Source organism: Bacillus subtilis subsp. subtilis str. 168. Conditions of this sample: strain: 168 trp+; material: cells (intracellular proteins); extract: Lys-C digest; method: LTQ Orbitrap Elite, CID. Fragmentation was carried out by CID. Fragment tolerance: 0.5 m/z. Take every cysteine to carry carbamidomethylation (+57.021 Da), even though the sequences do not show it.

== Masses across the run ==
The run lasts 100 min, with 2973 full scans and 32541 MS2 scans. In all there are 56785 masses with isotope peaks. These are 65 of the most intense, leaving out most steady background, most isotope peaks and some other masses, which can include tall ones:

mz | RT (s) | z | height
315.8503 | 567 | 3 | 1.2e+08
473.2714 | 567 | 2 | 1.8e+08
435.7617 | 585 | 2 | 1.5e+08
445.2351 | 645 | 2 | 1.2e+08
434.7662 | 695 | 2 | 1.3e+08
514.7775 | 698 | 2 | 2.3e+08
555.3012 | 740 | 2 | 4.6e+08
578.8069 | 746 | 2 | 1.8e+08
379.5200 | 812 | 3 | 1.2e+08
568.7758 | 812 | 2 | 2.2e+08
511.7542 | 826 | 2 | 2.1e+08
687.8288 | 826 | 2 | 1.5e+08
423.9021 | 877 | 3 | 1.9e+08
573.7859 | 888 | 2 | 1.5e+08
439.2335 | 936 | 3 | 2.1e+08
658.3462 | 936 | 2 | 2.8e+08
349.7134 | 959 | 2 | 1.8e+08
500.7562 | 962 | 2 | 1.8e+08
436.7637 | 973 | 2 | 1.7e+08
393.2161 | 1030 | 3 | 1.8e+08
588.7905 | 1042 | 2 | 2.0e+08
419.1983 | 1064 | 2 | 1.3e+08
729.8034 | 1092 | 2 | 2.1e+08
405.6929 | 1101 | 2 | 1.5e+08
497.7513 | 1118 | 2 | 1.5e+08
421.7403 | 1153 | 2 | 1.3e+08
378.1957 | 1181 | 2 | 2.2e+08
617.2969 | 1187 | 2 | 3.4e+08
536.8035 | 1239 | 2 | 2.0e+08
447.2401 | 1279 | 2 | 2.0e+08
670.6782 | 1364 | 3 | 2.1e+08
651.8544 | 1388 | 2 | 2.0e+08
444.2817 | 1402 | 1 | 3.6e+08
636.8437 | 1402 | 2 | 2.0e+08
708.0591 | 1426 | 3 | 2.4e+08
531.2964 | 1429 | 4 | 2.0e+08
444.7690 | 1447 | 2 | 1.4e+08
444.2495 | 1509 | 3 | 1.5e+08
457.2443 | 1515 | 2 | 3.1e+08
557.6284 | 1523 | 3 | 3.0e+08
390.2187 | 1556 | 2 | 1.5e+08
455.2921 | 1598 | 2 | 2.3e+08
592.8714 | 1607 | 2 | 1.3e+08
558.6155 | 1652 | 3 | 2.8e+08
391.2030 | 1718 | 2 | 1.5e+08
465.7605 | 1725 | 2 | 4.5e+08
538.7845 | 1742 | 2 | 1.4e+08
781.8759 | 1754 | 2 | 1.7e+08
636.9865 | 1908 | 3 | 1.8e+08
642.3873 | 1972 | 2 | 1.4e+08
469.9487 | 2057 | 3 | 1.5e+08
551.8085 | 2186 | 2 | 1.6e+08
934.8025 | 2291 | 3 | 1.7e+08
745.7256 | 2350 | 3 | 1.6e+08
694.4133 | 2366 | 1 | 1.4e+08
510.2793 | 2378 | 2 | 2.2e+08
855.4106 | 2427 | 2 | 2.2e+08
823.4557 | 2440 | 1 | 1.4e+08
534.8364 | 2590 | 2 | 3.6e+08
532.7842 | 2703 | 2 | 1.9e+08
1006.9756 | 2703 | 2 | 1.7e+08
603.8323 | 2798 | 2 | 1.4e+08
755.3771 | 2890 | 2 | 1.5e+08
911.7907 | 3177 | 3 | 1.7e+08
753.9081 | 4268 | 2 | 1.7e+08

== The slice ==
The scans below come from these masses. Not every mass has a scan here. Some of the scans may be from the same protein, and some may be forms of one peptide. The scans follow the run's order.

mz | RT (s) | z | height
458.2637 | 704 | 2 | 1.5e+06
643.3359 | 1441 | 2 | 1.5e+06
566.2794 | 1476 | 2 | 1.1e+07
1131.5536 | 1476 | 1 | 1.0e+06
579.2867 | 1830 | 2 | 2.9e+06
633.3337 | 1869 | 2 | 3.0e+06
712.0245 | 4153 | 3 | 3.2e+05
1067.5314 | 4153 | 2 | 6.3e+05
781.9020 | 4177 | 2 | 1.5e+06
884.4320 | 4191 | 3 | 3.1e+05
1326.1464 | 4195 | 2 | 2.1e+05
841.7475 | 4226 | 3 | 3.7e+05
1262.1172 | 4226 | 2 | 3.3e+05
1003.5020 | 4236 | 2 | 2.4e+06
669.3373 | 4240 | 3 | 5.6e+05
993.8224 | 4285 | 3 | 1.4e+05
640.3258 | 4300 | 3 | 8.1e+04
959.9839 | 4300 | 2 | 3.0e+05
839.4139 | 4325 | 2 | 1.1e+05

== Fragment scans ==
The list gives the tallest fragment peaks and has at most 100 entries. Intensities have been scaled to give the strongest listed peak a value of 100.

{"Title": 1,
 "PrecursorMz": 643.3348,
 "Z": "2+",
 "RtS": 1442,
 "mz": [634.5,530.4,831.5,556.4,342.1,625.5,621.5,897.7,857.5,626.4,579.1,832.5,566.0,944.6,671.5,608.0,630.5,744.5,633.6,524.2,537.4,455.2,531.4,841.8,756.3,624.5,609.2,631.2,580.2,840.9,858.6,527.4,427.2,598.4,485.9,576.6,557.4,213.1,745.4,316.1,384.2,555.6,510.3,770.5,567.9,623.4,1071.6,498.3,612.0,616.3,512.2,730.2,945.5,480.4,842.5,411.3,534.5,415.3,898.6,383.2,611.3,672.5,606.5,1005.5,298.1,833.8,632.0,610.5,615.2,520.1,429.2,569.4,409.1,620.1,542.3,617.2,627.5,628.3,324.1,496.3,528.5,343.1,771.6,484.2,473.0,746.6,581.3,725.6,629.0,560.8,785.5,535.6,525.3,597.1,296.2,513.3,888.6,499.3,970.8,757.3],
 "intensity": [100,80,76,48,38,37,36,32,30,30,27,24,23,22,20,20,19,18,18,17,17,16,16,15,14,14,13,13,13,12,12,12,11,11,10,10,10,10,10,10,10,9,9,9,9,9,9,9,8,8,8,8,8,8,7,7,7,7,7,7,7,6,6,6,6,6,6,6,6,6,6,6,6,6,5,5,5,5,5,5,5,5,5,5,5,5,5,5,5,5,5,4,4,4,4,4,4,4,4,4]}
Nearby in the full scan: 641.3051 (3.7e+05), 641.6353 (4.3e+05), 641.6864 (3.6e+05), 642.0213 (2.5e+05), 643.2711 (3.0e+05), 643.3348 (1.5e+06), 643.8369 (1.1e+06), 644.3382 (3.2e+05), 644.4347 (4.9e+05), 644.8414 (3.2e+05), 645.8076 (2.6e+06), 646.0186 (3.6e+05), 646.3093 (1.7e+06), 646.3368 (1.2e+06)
Ion assignments:
530.4  y5
744.5  y7 +VD
831.5  y8 +S
944.6  y9 +I
537.4  y10++ +E
566.0  y11++ +G
213.1  b2 +[Delta:H(2)C(2)]-EG
342.1  b3 +E
455.2  b4 +I
542.3  b5 +S
756.3  b7 +VD
415.3  y4-H2O
324.1  b3-H2O
524.2  b5-H2O
623.4  b6-H2O
427.2  a4
634.5  parent-H2O++
525.3  b5-H2O iso1
531.4  y5 iso1
745.4  y7 iso1
757.3  b7 iso1
832.5  y8 iso1
945.5  y9 iso1
Candidates, best first:
1. [Delta:H(2)C(2)]-EGEISVDPTGKK - 85%
From: Uncharacterized protein YlxR (ylxR, P32728)

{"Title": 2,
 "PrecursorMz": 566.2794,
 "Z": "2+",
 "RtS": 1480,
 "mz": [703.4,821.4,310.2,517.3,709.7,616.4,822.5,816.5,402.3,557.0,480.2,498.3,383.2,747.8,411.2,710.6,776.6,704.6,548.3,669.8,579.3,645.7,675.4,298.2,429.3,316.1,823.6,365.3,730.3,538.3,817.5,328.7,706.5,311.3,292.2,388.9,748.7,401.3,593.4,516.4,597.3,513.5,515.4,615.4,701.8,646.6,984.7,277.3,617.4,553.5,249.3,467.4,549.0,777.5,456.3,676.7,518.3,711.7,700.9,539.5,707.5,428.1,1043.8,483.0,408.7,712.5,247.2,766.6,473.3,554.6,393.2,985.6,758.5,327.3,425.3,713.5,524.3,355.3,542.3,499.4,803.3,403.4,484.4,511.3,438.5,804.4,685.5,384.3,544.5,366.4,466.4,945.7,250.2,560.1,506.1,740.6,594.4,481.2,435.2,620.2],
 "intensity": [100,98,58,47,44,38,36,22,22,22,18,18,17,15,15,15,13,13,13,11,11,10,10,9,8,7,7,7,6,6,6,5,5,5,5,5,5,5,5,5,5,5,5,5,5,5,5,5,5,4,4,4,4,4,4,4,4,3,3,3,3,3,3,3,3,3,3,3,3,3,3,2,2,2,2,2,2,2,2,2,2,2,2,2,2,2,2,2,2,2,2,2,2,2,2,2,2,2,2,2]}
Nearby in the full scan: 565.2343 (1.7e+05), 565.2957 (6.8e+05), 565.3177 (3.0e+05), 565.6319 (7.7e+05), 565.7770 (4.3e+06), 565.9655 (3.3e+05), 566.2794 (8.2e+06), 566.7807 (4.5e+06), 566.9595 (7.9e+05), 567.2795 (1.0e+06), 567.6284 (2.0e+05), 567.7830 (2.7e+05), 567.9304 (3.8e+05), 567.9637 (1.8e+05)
Ion assignments:
402.3  y4
517.3  y5 +D
616.4  y6 +V
703.4  y7 +S
816.5  y8 +I
316.1  b3 +EGE
429.3  b4 +I
516.4  b5 +S
615.4  b6 +V
730.3  b7 +D
298.2  b3-H2O
411.2  b4-H2O
498.3  b5-H2O
597.3  b6-H2O
712.5  b7-H2O
401.3  a4
403.4  y4 iso1
518.3  y5 iso1
617.4  y6 iso1
704.6  y7 iso1
817.5  y8 iso1
Candidates, best first:
1. EGEISVDPTGK - 99%
From: Uncharacterized protein YlxR (ylxR, P32728)

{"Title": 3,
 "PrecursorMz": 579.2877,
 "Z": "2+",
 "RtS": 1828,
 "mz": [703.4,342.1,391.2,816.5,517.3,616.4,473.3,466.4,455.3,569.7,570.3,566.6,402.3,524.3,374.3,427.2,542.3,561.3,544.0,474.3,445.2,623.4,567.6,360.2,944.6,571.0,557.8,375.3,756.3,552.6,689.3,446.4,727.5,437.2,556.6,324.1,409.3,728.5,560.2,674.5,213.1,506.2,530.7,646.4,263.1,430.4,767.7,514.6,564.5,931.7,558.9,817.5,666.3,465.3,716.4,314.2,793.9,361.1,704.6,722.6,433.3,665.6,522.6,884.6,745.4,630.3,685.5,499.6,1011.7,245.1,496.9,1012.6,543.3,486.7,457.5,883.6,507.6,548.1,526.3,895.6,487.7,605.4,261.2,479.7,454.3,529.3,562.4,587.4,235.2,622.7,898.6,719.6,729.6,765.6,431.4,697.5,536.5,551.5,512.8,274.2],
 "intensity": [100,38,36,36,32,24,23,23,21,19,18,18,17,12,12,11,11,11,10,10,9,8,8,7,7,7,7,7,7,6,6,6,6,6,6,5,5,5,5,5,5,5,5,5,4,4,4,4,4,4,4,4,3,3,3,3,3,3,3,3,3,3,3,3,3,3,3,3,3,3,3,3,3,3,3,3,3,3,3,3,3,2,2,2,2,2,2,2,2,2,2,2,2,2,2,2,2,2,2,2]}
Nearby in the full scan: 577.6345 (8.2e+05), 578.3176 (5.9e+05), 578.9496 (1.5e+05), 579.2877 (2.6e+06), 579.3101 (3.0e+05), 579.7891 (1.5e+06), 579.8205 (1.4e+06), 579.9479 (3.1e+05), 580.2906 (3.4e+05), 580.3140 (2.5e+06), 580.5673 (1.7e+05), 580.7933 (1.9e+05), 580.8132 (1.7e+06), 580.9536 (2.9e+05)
Against scan 2, this peptide measures about 26.02 Da heavier. The peaks in common include that scan's y4, y5, y6, y7 and y8. Shifted by that mass: scan 2's b3 to 342.1, b4 to 455.3, b5 to 542.3.
Ion assignments:
402.3  y4
517.3  y5 +D
616.4  y6 +V
703.4  y7 +S
816.5  y8 +I
473.3  y9++ +E
213.1  b2 +[Delta:H(2)C(2)]-EG
342.1  b3 +E
455.3  b4 +I
542.3  b5 +S
324.1  b3-H2O
437.2  b4-H2O
524.3  b5-H2O
623.4  b6-H2O
314.2  a3
427.2  a4
570.3  parent-H2O++
543.3  b5 iso1
704.6  y7 iso1
817.5  y8 iso1
Candidates, best first:
1. [Delta:H(2)C(2)]-EGEISVDPTGK - 80%
From: Uncharacterized protein YlxR (ylxR, P32728), if the peptide is right

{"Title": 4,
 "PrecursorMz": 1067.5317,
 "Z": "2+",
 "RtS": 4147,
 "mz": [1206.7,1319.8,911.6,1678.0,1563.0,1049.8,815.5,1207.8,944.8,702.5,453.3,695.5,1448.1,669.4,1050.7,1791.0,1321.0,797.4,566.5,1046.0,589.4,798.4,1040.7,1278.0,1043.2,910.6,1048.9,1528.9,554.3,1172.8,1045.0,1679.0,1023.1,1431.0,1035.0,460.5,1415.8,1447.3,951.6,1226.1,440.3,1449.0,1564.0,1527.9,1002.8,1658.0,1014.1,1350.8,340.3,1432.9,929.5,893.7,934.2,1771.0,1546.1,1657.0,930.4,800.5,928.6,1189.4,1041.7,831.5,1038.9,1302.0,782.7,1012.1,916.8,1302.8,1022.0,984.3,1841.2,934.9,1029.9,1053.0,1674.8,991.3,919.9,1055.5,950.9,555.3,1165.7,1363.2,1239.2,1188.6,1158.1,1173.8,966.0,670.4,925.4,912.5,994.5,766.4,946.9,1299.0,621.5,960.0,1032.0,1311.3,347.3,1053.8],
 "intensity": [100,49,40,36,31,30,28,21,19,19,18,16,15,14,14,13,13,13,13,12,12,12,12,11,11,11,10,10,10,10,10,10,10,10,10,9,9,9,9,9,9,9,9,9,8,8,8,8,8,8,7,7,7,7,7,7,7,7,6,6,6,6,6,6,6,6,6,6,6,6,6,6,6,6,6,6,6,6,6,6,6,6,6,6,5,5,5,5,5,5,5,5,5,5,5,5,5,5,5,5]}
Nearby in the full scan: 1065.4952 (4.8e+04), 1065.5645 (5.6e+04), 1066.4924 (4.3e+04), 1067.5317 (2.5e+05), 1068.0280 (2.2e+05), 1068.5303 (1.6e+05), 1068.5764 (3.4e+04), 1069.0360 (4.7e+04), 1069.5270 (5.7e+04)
Ion assignments:
347.3  y3 +AEK
460.5  y4 +L
589.4  y5 +E
702.5  y6 +L
944.8  y8 +EL
1206.7  y10 +FD
1319.8  y11 +I
1563.0  y13 +DQ
1678.0  y14 +D
1791.0  y15 +I
815.5  b7
928.6  b8 +I
1432.9  b12
1674.8  b14 +LE
440.3  b4-NH3
554.3  b5-H2O
669.4  b6-H2O
797.4  b7-H2O
910.6  b8-H2O
911.6  b8-NH3
1415.8  b12-NH3
1527.9  b13-H2O
1528.9  b13-NH3
1657.0  b14-H2O
1658.0  b14-NH3
1771.0  b15-NH3
912.5  b8-NH3 iso1
1207.8  y10 iso1
1321.0  y11 iso1
1564.0  y13 iso1
1679.0  y14 iso1
Candidates, best first:
1. QSQIDDQIFDELLELAEK - 99%
From: Uncharacterized protein YlxR (ylxR, P32728)

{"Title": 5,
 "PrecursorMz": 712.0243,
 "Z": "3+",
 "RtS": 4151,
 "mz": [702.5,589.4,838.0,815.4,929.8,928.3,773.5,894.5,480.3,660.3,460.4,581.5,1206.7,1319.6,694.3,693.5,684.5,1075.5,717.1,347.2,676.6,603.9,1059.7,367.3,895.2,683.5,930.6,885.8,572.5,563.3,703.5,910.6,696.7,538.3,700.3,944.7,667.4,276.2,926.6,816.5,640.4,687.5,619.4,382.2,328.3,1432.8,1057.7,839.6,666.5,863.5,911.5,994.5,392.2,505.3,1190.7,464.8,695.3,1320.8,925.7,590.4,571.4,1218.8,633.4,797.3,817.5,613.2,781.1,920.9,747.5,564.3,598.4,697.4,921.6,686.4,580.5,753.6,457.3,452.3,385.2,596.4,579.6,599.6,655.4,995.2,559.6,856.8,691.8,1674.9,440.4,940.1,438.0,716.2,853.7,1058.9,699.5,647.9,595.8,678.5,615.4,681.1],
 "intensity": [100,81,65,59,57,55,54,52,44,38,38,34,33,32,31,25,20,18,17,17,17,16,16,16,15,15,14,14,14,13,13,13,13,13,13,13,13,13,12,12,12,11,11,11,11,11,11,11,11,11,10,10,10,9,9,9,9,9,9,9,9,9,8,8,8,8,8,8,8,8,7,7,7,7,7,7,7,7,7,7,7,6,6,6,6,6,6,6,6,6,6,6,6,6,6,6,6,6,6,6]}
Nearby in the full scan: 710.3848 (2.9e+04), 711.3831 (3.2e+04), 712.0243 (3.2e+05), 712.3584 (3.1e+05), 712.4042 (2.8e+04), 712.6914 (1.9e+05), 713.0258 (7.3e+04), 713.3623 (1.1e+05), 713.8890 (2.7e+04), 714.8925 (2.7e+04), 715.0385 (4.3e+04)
Same neutral mass as scan 4, in a different charge state and at about the same time. The peaks in common include scan 4's b12, b14, y3, y4, y5, y6, y8 and y10.
Ion assignments:
276.2  y2 +EK
347.2  y3 +A
460.4  y4 +L
589.4  y5 +E
702.5  y6 +L
944.7  y8 +EL
1059.7  y9 +D
1206.7  y10 +F
603.9  y10++
839.6  y14++
457.3  b4
687.5  b6 +DD
815.4  b7 +Q
1075.5  b9 +IF
538.3  b9++
1190.7  b10 +D
1319.6  b11 +E
1432.8  b12 +L
717.1  b12++
773.5  b13++ +L
1674.9  b14 +E
838.0  b14++
894.5  b15++ +L
929.8  b16++ +A
571.4  y5-H2O
684.5  y6-H2O
926.6  y8-H2O
440.4  b4-NH3
797.3  b7-H2O
910.6  b8-H2O
660.3  b11++ or y11++
994.5  b17++ or y17-H2O++
590.4  y5 iso1
703.5  y6 iso1
816.5  b7 iso1
1320.8  b11 iso1
Candidates, best first:
1. QSQIDDQIFDELLELAEK - 99%
From: Uncharacterized protein YlxR (ylxR, P32728)

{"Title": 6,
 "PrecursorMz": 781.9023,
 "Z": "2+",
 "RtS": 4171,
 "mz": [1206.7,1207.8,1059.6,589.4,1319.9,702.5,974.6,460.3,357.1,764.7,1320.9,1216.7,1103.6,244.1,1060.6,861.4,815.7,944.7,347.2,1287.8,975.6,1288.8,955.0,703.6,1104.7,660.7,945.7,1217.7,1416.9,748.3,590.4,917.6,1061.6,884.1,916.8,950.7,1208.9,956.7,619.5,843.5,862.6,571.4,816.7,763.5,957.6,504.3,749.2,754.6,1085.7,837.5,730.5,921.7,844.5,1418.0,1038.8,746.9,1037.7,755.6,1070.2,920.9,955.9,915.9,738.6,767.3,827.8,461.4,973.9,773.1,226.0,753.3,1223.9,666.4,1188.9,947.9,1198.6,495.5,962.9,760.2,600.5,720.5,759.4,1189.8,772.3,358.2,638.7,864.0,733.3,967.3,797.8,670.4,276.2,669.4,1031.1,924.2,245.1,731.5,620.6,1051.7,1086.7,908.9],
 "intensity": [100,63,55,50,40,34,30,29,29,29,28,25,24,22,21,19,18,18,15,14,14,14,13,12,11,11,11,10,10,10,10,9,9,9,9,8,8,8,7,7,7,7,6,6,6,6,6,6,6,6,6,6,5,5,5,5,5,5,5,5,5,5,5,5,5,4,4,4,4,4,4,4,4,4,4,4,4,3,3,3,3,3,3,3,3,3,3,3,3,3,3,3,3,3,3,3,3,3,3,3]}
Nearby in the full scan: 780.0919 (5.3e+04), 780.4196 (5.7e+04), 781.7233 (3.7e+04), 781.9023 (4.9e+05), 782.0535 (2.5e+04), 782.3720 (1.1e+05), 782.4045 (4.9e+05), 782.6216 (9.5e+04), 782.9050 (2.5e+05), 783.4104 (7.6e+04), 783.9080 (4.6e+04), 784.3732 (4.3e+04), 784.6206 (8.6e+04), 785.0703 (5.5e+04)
Relative to scan 4, this peptide measures about 571.26 Da lighter. The peaks in common include that scan's y3, y4, y5, y6, y8, y10 and y11. Moved by the same mass: scan 4's b7 to 244.1 (b2 here), b8 to 357.1 (b3 here), b12 to 861.4 (b7 here), b14 to 1103.6 (b9 here).
Ion assignments:
276.2  y2 +EK
347.2  y3 +A
460.3  y4 +L
589.4  y5 +E
702.5  y6 +L
815.7  y7 +L
944.7  y8 +E
1059.6  y9 +D
1206.7  y10 +F
1319.9  y11 +I
660.7  y11++
244.1  b2 +DQ
357.1  b3 +I
504.3  b4 +F
619.5  b5 +D
748.3  b6 +E
861.4  b7 +L
974.6  b8 +L
1103.6  b9 +E
1216.7  b10 +L
1287.8  b11 +A
1416.9  b12 +E
571.4  y5-H2O
226.0  b2-H2O
843.5  b7-H2O
1085.7  b9-H2O
1198.6  b10-H2O
358.2  b3 iso1
461.4  y4 iso1
590.4  y5 iso1
620.6  b5 iso1
703.6  y6 iso1
749.2  b6 iso1
816.7  y7 iso1
945.7  y8 iso1
975.6  b8 iso1
1060.6  y9 iso1
1104.7  b9 iso1
1207.8  y10 iso1
1217.7  b10 iso1
1288.8  b11 iso1
1320.9  y11 iso1
1418.0  b12 iso1
Candidates, best first:
1. DQIFDELLELAEK - 99%
From: Uncharacterized protein YlxR (ylxR, P32728)

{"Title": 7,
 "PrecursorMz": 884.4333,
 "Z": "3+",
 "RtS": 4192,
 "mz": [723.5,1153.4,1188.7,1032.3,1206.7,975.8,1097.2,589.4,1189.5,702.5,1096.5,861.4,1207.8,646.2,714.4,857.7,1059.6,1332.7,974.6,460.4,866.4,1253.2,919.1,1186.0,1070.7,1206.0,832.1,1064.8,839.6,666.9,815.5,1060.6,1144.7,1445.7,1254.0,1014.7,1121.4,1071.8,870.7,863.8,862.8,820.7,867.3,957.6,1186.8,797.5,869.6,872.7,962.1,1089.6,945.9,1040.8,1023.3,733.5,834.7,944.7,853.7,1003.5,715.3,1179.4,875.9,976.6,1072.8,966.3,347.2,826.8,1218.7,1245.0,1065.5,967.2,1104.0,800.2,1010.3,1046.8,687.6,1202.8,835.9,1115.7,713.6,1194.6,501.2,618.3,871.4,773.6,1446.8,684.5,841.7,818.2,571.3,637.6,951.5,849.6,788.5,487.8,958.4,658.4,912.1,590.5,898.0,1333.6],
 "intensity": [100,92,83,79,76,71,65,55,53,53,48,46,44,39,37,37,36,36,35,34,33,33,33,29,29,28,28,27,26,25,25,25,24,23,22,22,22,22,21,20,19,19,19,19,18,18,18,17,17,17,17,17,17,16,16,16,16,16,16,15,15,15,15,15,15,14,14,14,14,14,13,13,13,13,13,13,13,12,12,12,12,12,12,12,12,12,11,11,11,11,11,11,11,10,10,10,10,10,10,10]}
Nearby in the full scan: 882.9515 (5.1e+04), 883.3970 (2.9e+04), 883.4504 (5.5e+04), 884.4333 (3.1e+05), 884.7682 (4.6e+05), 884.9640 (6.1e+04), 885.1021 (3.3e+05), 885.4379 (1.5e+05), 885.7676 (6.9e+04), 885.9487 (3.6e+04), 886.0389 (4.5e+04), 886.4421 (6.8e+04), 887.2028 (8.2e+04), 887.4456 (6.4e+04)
Relative to scan 5, this peptide measures about 517.23 Da heavier. Shared peaks include scan 5's y3, y4, y5, y6, y8, y9, y10 and y14++. Moved by the same mass, divided by the ion's charge: scan 5's b4 to 974.6 (b8 here), b7 to 1332.7 (b11 here), b12++ to 975.8 (b16++ here), b13++ to 1032.3 (b17++ here), b14++ to 1096.5 (b18++ here).
Ion assignments:
347.2  y3 +AEK
460.4  y4 +L
589.4  y5 +E
702.5  y6 +L
815.5  y7 +L
944.7  y8 +E
1059.6  y9 +D
1206.7  y10 +F
839.6  y14++
1003.5  y17++ +SQI
733.5  b6
861.4  b7 +Q
974.6  b8 +I
1089.6  b9 +D
1332.7  b11 +DQ
666.9  b11++
1445.7  b12 +I
723.5  b12++
919.1  b15++ +FDE
975.8  b16++ +L
1032.3  b17++ +L
1096.5  b18++ +E
1153.4  b19++ +L
1188.7  b20++ +A
1253.2  b21++ +E
684.5  y6-H2O
714.4  b12-H2O++
590.5  y5 iso1
1060.6  y9 iso1
1207.8  y10 iso1
1333.6  b11 iso1
1446.8  b12 iso1
Candidates, best first:
1. QNQFQSQIDDQIFDELLELAEK - 99%
From: Uncharacterized protein YlxR (ylxR, P32728)

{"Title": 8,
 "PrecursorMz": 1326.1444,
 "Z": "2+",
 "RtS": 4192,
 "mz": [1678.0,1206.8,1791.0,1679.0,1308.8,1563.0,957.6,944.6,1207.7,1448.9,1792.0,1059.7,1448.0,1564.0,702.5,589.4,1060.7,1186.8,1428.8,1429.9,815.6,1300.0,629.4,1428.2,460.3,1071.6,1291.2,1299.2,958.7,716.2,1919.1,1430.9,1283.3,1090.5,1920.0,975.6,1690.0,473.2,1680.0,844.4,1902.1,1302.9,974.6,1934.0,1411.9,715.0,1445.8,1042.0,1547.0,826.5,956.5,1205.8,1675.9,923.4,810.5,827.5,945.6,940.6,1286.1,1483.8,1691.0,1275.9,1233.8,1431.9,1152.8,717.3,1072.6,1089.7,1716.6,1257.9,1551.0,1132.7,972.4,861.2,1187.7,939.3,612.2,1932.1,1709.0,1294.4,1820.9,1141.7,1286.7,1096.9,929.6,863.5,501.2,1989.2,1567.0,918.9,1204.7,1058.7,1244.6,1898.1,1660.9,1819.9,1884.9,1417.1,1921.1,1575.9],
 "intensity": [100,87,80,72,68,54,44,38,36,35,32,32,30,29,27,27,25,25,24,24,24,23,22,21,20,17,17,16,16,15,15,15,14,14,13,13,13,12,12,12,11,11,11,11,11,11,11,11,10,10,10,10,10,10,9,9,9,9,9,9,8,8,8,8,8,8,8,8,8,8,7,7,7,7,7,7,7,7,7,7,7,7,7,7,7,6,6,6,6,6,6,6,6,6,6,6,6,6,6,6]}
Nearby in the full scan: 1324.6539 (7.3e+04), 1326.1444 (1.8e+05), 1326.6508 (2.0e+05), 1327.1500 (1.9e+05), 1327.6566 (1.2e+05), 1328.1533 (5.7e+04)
Same neutral mass as scan 7, at another charge and at about the same time. Shared peaks include scan 7's b12, y4, y5, y6, y7, y8, y9 and y10.
Ion assignments:
460.3  y4
589.4  y5 +E
702.5  y6 +L
815.6  y7 +L
944.6  y8 +E
1059.7  y9 +D
1206.8  y10 +F
1448.0  y12 +QI
1563.0  y13 +D
1678.0  y14 +D
1791.0  y15 +I
1919.1  y16 +Q
974.6  b8
1089.7  b9 +D
1204.7  b10 +D
1445.8  b12 +QI
1660.9  y14-NH3
1902.1  y16-NH3
1989.2  y17-NH3
1058.7  y18-H2O++
501.2  b4-NH3
629.4  b5-NH3
844.4  b7-NH3
956.5  b8-H2O
957.6  b8-NH3
1071.6  b9-H2O
1186.8  b10-H2O
1575.9  b13-NH3
1819.9  b15-NH3
1932.1  b16-H2O
945.6  y8 iso1
958.7  b8-NH3 iso1
1060.7  y9 iso1
1207.7  y10 iso1
1564.0  y13 iso1
1679.0  y14 iso1
1792.0  y15 iso1
1820.9  b15-NH3 iso1
1920.0  y16 iso1
Candidates, best first:
1. QNQFQSQIDDQIFDELLELAEK - 99%
From: Uncharacterized protein YlxR (ylxR, P32728)

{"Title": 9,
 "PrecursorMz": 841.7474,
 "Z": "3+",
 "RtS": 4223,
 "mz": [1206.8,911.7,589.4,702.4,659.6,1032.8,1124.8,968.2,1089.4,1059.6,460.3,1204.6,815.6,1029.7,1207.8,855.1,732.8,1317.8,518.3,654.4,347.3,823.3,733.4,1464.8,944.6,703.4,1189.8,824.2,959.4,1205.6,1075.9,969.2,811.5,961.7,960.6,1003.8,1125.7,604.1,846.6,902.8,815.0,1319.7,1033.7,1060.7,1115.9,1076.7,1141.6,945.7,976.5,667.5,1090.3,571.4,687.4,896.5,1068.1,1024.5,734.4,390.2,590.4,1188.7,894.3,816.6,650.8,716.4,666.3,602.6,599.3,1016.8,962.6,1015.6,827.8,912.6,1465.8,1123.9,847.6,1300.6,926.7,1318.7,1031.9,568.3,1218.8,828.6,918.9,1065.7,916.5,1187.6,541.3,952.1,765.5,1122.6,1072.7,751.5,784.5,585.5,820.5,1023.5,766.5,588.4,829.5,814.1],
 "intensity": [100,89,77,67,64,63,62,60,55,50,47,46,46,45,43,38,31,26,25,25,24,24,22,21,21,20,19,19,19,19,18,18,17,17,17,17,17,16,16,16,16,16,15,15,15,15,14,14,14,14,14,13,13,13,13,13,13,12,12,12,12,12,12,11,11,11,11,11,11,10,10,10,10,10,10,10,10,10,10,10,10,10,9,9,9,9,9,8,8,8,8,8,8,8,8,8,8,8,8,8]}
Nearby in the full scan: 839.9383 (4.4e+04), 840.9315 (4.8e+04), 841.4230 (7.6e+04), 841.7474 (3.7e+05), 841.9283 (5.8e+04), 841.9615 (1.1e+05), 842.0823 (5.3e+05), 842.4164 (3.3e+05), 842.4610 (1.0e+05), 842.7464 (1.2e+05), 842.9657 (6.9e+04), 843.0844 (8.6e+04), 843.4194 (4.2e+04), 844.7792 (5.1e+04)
Compared with scan 8, this peptide measures about 128.05 Da lighter. Shared peaks include scan 8's y4, y5, y6, y7, y8, y9 and y10. Shifted by that mass: scan 8's b8 to 846.6 (b7 here), b12 to 1317.8 (b11 here), y12 to 1319.7 (y11 here).
Ion assignments:
347.3  y3 +AEK
460.3  y4 +L
589.4  y5 +E
702.4  y6 +L
815.6  y7 +L
944.6  y8 +E
1059.6  y9 +D
1206.8  y10 +F
604.1  y10++
1319.7  y11 +I
1003.8  y17++
390.2  b3 +NQF
518.3  b4 +Q
733.4  b6 +SQ
846.6  b7 +I
1204.6  b10 +DDQ
1317.8  b11 +I
659.6  b11++
1464.8  b12 +F
732.8  b12++
855.1  b14++ +DE
911.7  b15++ +L
968.2  b16++ +L
1032.8  b17++ +E
1089.4  b18++ +L
1124.8  b19++ +A
571.4  y5-H2O
588.4  b5-NH3
1023.5  b17-H2O++
590.4  y5 iso1
703.4  y6 iso1
734.4  b6 iso1
816.6  y7 iso1
847.6  b7 iso1
945.7  y8 iso1
1060.7  y9 iso1
1205.6  b10 iso1
1207.8  y10 iso1
1318.7  b11 iso1
1465.8  b12 iso1
Candidates, best first:
1. NQFQSQIDDQIFDELLELAEK - 99%
From: Uncharacterized protein YlxR (ylxR, P32728)

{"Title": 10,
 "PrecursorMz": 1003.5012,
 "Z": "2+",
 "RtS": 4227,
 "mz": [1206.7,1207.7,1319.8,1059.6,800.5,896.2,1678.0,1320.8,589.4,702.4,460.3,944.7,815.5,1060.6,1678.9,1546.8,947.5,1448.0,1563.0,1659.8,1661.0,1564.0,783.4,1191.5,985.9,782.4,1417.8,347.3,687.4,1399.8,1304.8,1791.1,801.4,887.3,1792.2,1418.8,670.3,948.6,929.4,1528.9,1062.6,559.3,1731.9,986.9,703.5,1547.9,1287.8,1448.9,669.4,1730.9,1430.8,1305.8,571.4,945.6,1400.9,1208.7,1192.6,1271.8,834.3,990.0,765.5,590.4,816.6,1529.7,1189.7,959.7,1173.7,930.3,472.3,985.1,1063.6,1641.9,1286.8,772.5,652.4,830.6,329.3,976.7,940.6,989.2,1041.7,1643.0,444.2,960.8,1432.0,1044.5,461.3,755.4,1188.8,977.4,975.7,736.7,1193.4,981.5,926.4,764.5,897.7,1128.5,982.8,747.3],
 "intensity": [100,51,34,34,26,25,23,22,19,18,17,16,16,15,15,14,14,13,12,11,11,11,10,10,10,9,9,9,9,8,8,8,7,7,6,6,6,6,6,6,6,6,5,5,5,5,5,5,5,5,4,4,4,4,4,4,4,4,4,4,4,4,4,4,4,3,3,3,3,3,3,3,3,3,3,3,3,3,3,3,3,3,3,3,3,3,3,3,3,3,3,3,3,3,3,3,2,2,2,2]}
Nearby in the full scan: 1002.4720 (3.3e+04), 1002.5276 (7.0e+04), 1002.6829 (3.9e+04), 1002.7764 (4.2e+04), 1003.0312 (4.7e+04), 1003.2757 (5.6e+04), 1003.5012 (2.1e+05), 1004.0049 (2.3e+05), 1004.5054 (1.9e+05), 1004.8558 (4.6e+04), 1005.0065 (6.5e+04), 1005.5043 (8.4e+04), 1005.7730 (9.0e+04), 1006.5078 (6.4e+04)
Compared with scan 4, the neutral mass is about 128.06 Da lighter. Shared peaks include scan 4's y5, y6, y8, y10, y11, y13, y14 and y15. Moved by the same mass: that scan's b7 to 687.4 (b6 here), b8 to 800.5 (b7 here), b12 to 1304.8 (b11 here), b14 to 1546.8 (b13 here).
Ion assignments:
347.3  y3 +AEK
460.3  y4 +L
589.4  y5 +E
702.4  y6 +L
815.5  y7 +L
944.7  y8 +E
1059.6  y9 +D
1206.7  y10 +F
1319.8  y11 +I
1448.0  y12 +Q
1563.0  y13 +D
1678.0  y14 +D
1791.1  y15 +I
896.2  y15++
444.2  b4
559.3  b5 +D
687.4  b6 +Q
800.5  b7 +I
947.5  b8 +F
1062.6  b9 +D
1191.5  b10 +E
1304.8  b11 +L
1417.8  b12 +L
1546.8  b13 +E
1659.8  b14 +L
1730.9  b15 +A
571.4  y5-H2O
1041.7  y9-H2O
1188.8  y10-H2O
1189.7  y10-NH3
1430.8  y12-NH3
669.4  b6-H2O
670.3  b6-NH3
782.4  b7-H2O
783.4  b7-NH3
1044.5  b9-H2O
1173.7  b10-H2O
1286.8  b11-H2O
1287.8  b11-NH3
1399.8  b12-H2O
1528.9  b13-H2O
1641.9  b14-H2O
772.5  a7
461.3  y4 iso1
590.4  y5 iso1
703.5  y6 iso1
801.4  b7 iso1
816.6  y7 iso1
945.6  y8 iso1
948.6  b8 iso1
1060.6  y9 iso1
1063.6  b9 iso1
1192.6  b10 iso1
1207.7  y10 iso1
1305.8  b11 iso1
1320.8  y11 iso1
1418.8  b12 iso1
1432.0  y12-NH3 iso1
1448.9  y12 iso1
1547.9  b13 iso1
1564.0  y13 iso1
1661.0  b14 iso1
1678.9  y14 iso1
1731.9  b15 iso1
1792.2  y15 iso1
Candidates, best first:
1. SQIDDQIFDELLELAEK - 99%
From: Uncharacterized protein YlxR (ylxR, P32728)

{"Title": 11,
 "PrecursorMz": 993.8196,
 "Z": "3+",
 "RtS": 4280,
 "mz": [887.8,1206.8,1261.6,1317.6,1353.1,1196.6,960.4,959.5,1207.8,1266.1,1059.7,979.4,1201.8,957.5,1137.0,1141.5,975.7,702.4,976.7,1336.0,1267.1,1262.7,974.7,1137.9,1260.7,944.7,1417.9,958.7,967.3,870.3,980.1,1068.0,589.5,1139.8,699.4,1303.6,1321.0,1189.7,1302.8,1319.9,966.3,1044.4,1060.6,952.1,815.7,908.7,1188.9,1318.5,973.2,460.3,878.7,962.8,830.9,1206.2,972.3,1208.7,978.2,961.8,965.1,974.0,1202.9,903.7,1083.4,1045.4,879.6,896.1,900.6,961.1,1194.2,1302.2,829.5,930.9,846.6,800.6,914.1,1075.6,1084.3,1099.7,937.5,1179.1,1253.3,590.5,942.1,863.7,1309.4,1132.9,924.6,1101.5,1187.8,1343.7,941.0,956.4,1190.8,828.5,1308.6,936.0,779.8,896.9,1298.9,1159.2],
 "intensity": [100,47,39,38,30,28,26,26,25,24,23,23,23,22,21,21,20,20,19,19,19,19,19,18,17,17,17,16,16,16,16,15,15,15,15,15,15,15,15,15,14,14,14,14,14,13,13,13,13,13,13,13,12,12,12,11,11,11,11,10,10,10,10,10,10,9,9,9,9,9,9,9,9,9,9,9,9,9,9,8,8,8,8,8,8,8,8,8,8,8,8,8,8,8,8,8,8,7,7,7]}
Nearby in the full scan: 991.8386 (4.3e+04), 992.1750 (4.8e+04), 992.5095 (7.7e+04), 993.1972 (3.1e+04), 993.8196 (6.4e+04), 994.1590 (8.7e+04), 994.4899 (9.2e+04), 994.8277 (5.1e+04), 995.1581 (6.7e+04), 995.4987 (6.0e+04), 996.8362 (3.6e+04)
Against scan 7, this peptide measures about 328.16 Da heavier. Recurring here: scan 7's y4, y5, y6, y7, y8, y9 and y10. Shifted by that mass, divided by the ion's charge: that scan's b7 to 1189.7 (b10 here), b8 to 1302.8 (b11 here), b9 to 1417.9 (b12 here), b12++ to 887.8 (b15++ here), b15++ to 1083.4 (b18++ here).
Ion assignments:
460.3  y4
589.5  y5 +E
702.4  y6 +L
815.7  y7 +L
944.7  y8 +E
1059.7  y9 +D
1206.8  y10 +F
1319.9  y11 +I
896.1  y15++
960.4  y16++ +Q
1068.0  y18++ +QS
1141.5  y19++ +F
699.4  b6
846.6  b7 +F
974.7  b8 +Q
1189.7  b10 +SQ
1302.8  b11 +I
1417.9  b12 +D
887.8  b15++ +DQI
961.1  b16++ +F
1083.4  b18++ +DE
1139.8  b19++ +L
1317.6  b22++ +LEL
1353.1  b23++ +A
828.5  b7-H2O
829.5  b7-NH3
956.4  b8-H2O
1343.7  b23-H2O++
1060.6  y9 iso1
1190.8  b10 iso1
1207.8  y10 iso1
1303.6  b11 iso1
1321.0  y11 iso1
Candidates, best first:
1. NTLQNQFQSQIDDQIFDELLELAEK - 99%
From: Uncharacterized protein YlxR (ylxR, P32728)

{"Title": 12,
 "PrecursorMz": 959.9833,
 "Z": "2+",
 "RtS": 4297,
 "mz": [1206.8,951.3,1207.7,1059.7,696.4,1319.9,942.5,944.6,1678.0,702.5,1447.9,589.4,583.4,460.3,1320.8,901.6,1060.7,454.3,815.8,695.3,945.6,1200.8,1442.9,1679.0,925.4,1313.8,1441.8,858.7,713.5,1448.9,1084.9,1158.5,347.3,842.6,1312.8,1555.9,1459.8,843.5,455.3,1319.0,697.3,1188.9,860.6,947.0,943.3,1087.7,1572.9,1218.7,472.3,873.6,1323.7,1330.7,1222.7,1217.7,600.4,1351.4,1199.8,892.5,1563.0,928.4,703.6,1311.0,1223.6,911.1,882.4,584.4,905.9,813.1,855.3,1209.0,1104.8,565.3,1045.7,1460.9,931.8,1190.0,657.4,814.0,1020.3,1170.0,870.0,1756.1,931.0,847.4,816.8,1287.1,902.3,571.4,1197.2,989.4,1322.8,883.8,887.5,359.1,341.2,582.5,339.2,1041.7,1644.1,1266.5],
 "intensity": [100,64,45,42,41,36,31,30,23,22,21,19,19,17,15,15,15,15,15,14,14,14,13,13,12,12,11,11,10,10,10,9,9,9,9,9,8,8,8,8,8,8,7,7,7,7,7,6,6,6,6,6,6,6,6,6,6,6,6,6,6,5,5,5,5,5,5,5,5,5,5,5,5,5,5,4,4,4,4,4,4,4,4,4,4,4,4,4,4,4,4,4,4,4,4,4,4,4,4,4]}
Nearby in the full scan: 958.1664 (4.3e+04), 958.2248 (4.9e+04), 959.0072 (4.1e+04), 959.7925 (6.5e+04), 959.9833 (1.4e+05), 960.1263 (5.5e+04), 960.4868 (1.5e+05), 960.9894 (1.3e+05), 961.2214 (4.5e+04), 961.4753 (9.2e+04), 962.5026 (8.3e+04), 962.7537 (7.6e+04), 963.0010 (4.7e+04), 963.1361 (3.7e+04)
Relative to scan 10, this peptide measures about 87.04 Da lighter. The peaks in common include that scan's y7, y8, y9, y10, y11, y12, y13 and y14. Moved by the same mass: that scan's b5 to 472.3 (b4 here), b6 to 600.4 (b5 here), b7 to 713.5 (b6 here), b8 to 860.6 (b7 here), b11 to 1217.7 (b10 here).
Ion assignments:
347.3  y3 +AEK
460.3  y4 +L
589.4  y5 +E
702.5  y6 +L
815.8  y7 +L
944.6  y8 +E
1059.7  y9 +D
1206.8  y10 +F
1319.9  y11 +I
1447.9  y12 +Q
1563.0  y13 +D
1678.0  y14 +D
472.3  b4
600.4  b5 +Q
713.5  b6 +I
860.6  b7 +F
1217.7  b10 +DEL
1330.7  b11 +L
1459.8  b12 +E
1572.9  b13 +L
1644.1  b14 +A
571.4  y5-H2O
1041.7  y9-H2O
339.2  b3-H2O
454.3  b4-H2O
582.5  b5-H2O
583.4  b5-NH3
695.3  b6-H2O
696.4  b6-NH3
842.6  b7-H2O
1312.8  b11-H2O
1313.8  b11-NH3
1441.8  b12-H2O
1555.9  b13-NH3
951.3  parent-H2O++
584.4  b5-NH3 iso1
697.3  b6-NH3 iso1
703.6  y6 iso1
816.8  y7 iso1
945.6  y8 iso1
1060.7  y9 iso1
1207.7  y10 iso1
1320.8  y11 iso1
1448.9  y12 iso1
1460.9  b12 iso1
1679.0  y14 iso1
Candidates, best first:
1. QIDDQIFDELLELAEK - 99%
From: Uncharacterized protein YlxR (ylxR, P32728)

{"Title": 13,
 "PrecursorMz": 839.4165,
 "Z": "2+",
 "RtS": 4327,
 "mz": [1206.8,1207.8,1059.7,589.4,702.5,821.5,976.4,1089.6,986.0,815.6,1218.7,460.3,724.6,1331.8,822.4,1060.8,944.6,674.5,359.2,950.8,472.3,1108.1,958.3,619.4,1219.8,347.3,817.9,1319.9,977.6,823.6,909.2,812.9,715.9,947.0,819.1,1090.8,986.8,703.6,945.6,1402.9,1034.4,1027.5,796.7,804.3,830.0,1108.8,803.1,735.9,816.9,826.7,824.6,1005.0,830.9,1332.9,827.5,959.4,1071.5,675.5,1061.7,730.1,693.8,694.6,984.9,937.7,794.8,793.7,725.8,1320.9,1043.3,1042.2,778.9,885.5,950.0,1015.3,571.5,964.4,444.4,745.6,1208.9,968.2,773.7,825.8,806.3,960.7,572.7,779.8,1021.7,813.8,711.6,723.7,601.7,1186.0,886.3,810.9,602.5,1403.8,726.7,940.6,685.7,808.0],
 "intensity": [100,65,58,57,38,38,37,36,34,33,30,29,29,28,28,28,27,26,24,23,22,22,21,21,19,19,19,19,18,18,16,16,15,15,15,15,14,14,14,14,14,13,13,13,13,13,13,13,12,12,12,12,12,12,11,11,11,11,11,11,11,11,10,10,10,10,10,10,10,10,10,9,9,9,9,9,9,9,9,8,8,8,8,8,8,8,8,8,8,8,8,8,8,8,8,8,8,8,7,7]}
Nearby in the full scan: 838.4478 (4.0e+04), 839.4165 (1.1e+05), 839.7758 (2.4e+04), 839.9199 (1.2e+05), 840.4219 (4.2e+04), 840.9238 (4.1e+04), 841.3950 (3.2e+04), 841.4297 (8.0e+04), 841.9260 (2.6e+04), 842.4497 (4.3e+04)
Compared with scan 6, the neutral mass is about 115.03 Da heavier. The peaks in common include scan 6's y4, y5, y6, y7, y8, y9, y10 and y11. Shifted by that mass: scan 6's b2 to 359.2 (b3 here), b3 to 472.3 (b4 here), b4 to 619.4 (b5 here), b7 to 976.4 (b8 here), b8 to 1089.6 (b9 here).
Ion assignments:
347.3  y3 +AEK
460.3  y4 +L
589.4  y5 +E
702.5  y6 +L
815.6  y7 +L
944.6  y8 +E
1059.7  y9 +D
1206.8  y10 +F
1319.9  y11 +I
724.6  y12++ +Q
359.2  b3 +DDQ
472.3  b4 +I
619.4  b5 +F
976.4  b8 +DEL
1089.6  b9 +L
1218.7  b10 +E
1331.8  b11 +L
1402.9  b12 +A
1071.5  b9-H2O
444.4  a4
703.6  y6 iso1
945.6  y8 iso1
977.6  b8 iso1
1060.8  y9 iso1
1090.8  b9 iso1
1207.8  y10 iso1
1219.8  b10 iso1
1320.9  y11 iso1
1332.9  b11 iso1
1403.8  b12 iso1
Candidates, best first:
1. DDQIFDELLELAEK - 99%
From: Uncharacterized protein YlxR (ylxR, P32728)

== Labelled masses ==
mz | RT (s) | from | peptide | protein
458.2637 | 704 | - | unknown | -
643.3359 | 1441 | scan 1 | [Delta:H(2)C(2)]-EGEISVDPTGKK | ylxR
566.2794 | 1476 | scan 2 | EGEISVDPTGK | ylxR
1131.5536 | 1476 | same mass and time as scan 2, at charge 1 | EGEISVDPTGK | ylxR
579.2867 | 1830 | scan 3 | [Delta:H(2)C(2)]-EGEISVDPTGK (uncertain) | ylxR, if the peptide is right
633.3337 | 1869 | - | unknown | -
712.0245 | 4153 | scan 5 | QSQIDDQIFDELLELAEK | ylxR
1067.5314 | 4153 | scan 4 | QSQIDDQIFDELLELAEK | ylxR
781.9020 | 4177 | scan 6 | DQIFDELLELAEK | ylxR
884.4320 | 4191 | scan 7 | QNQFQSQIDDQIFDELLELAEK | ylxR
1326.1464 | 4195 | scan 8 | QNQFQSQIDDQIFDELLELAEK | ylxR
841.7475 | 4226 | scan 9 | NQFQSQIDDQIFDELLELAEK | ylxR
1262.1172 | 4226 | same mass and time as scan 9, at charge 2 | NQFQSQIDDQIFDELLELAEK | ylxR
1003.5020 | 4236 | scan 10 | SQIDDQIFDELLELAEK | ylxR
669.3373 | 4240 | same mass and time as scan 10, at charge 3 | SQIDDQIFDELLELAEK | ylxR
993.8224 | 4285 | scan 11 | NTLQNQFQSQIDDQIFDELLELAEK | ylxR
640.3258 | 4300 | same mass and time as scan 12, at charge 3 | QIDDQIFDELLELAEK | ylxR
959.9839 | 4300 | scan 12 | QIDDQIFDELLELAEK | ylxR
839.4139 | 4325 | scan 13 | DDQIFDELLELAEK | ylxR

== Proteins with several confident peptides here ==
- Scans 1, 2, 4, 5, 6, 7, 8, 9, 10, 11, 12 and 13: 10 peptides of Uncharacterized protein YlxR (ylxR, P32728). These scans cover residues 32-43 and 64-88 of its 91 residues. Scan 3 may belong here too.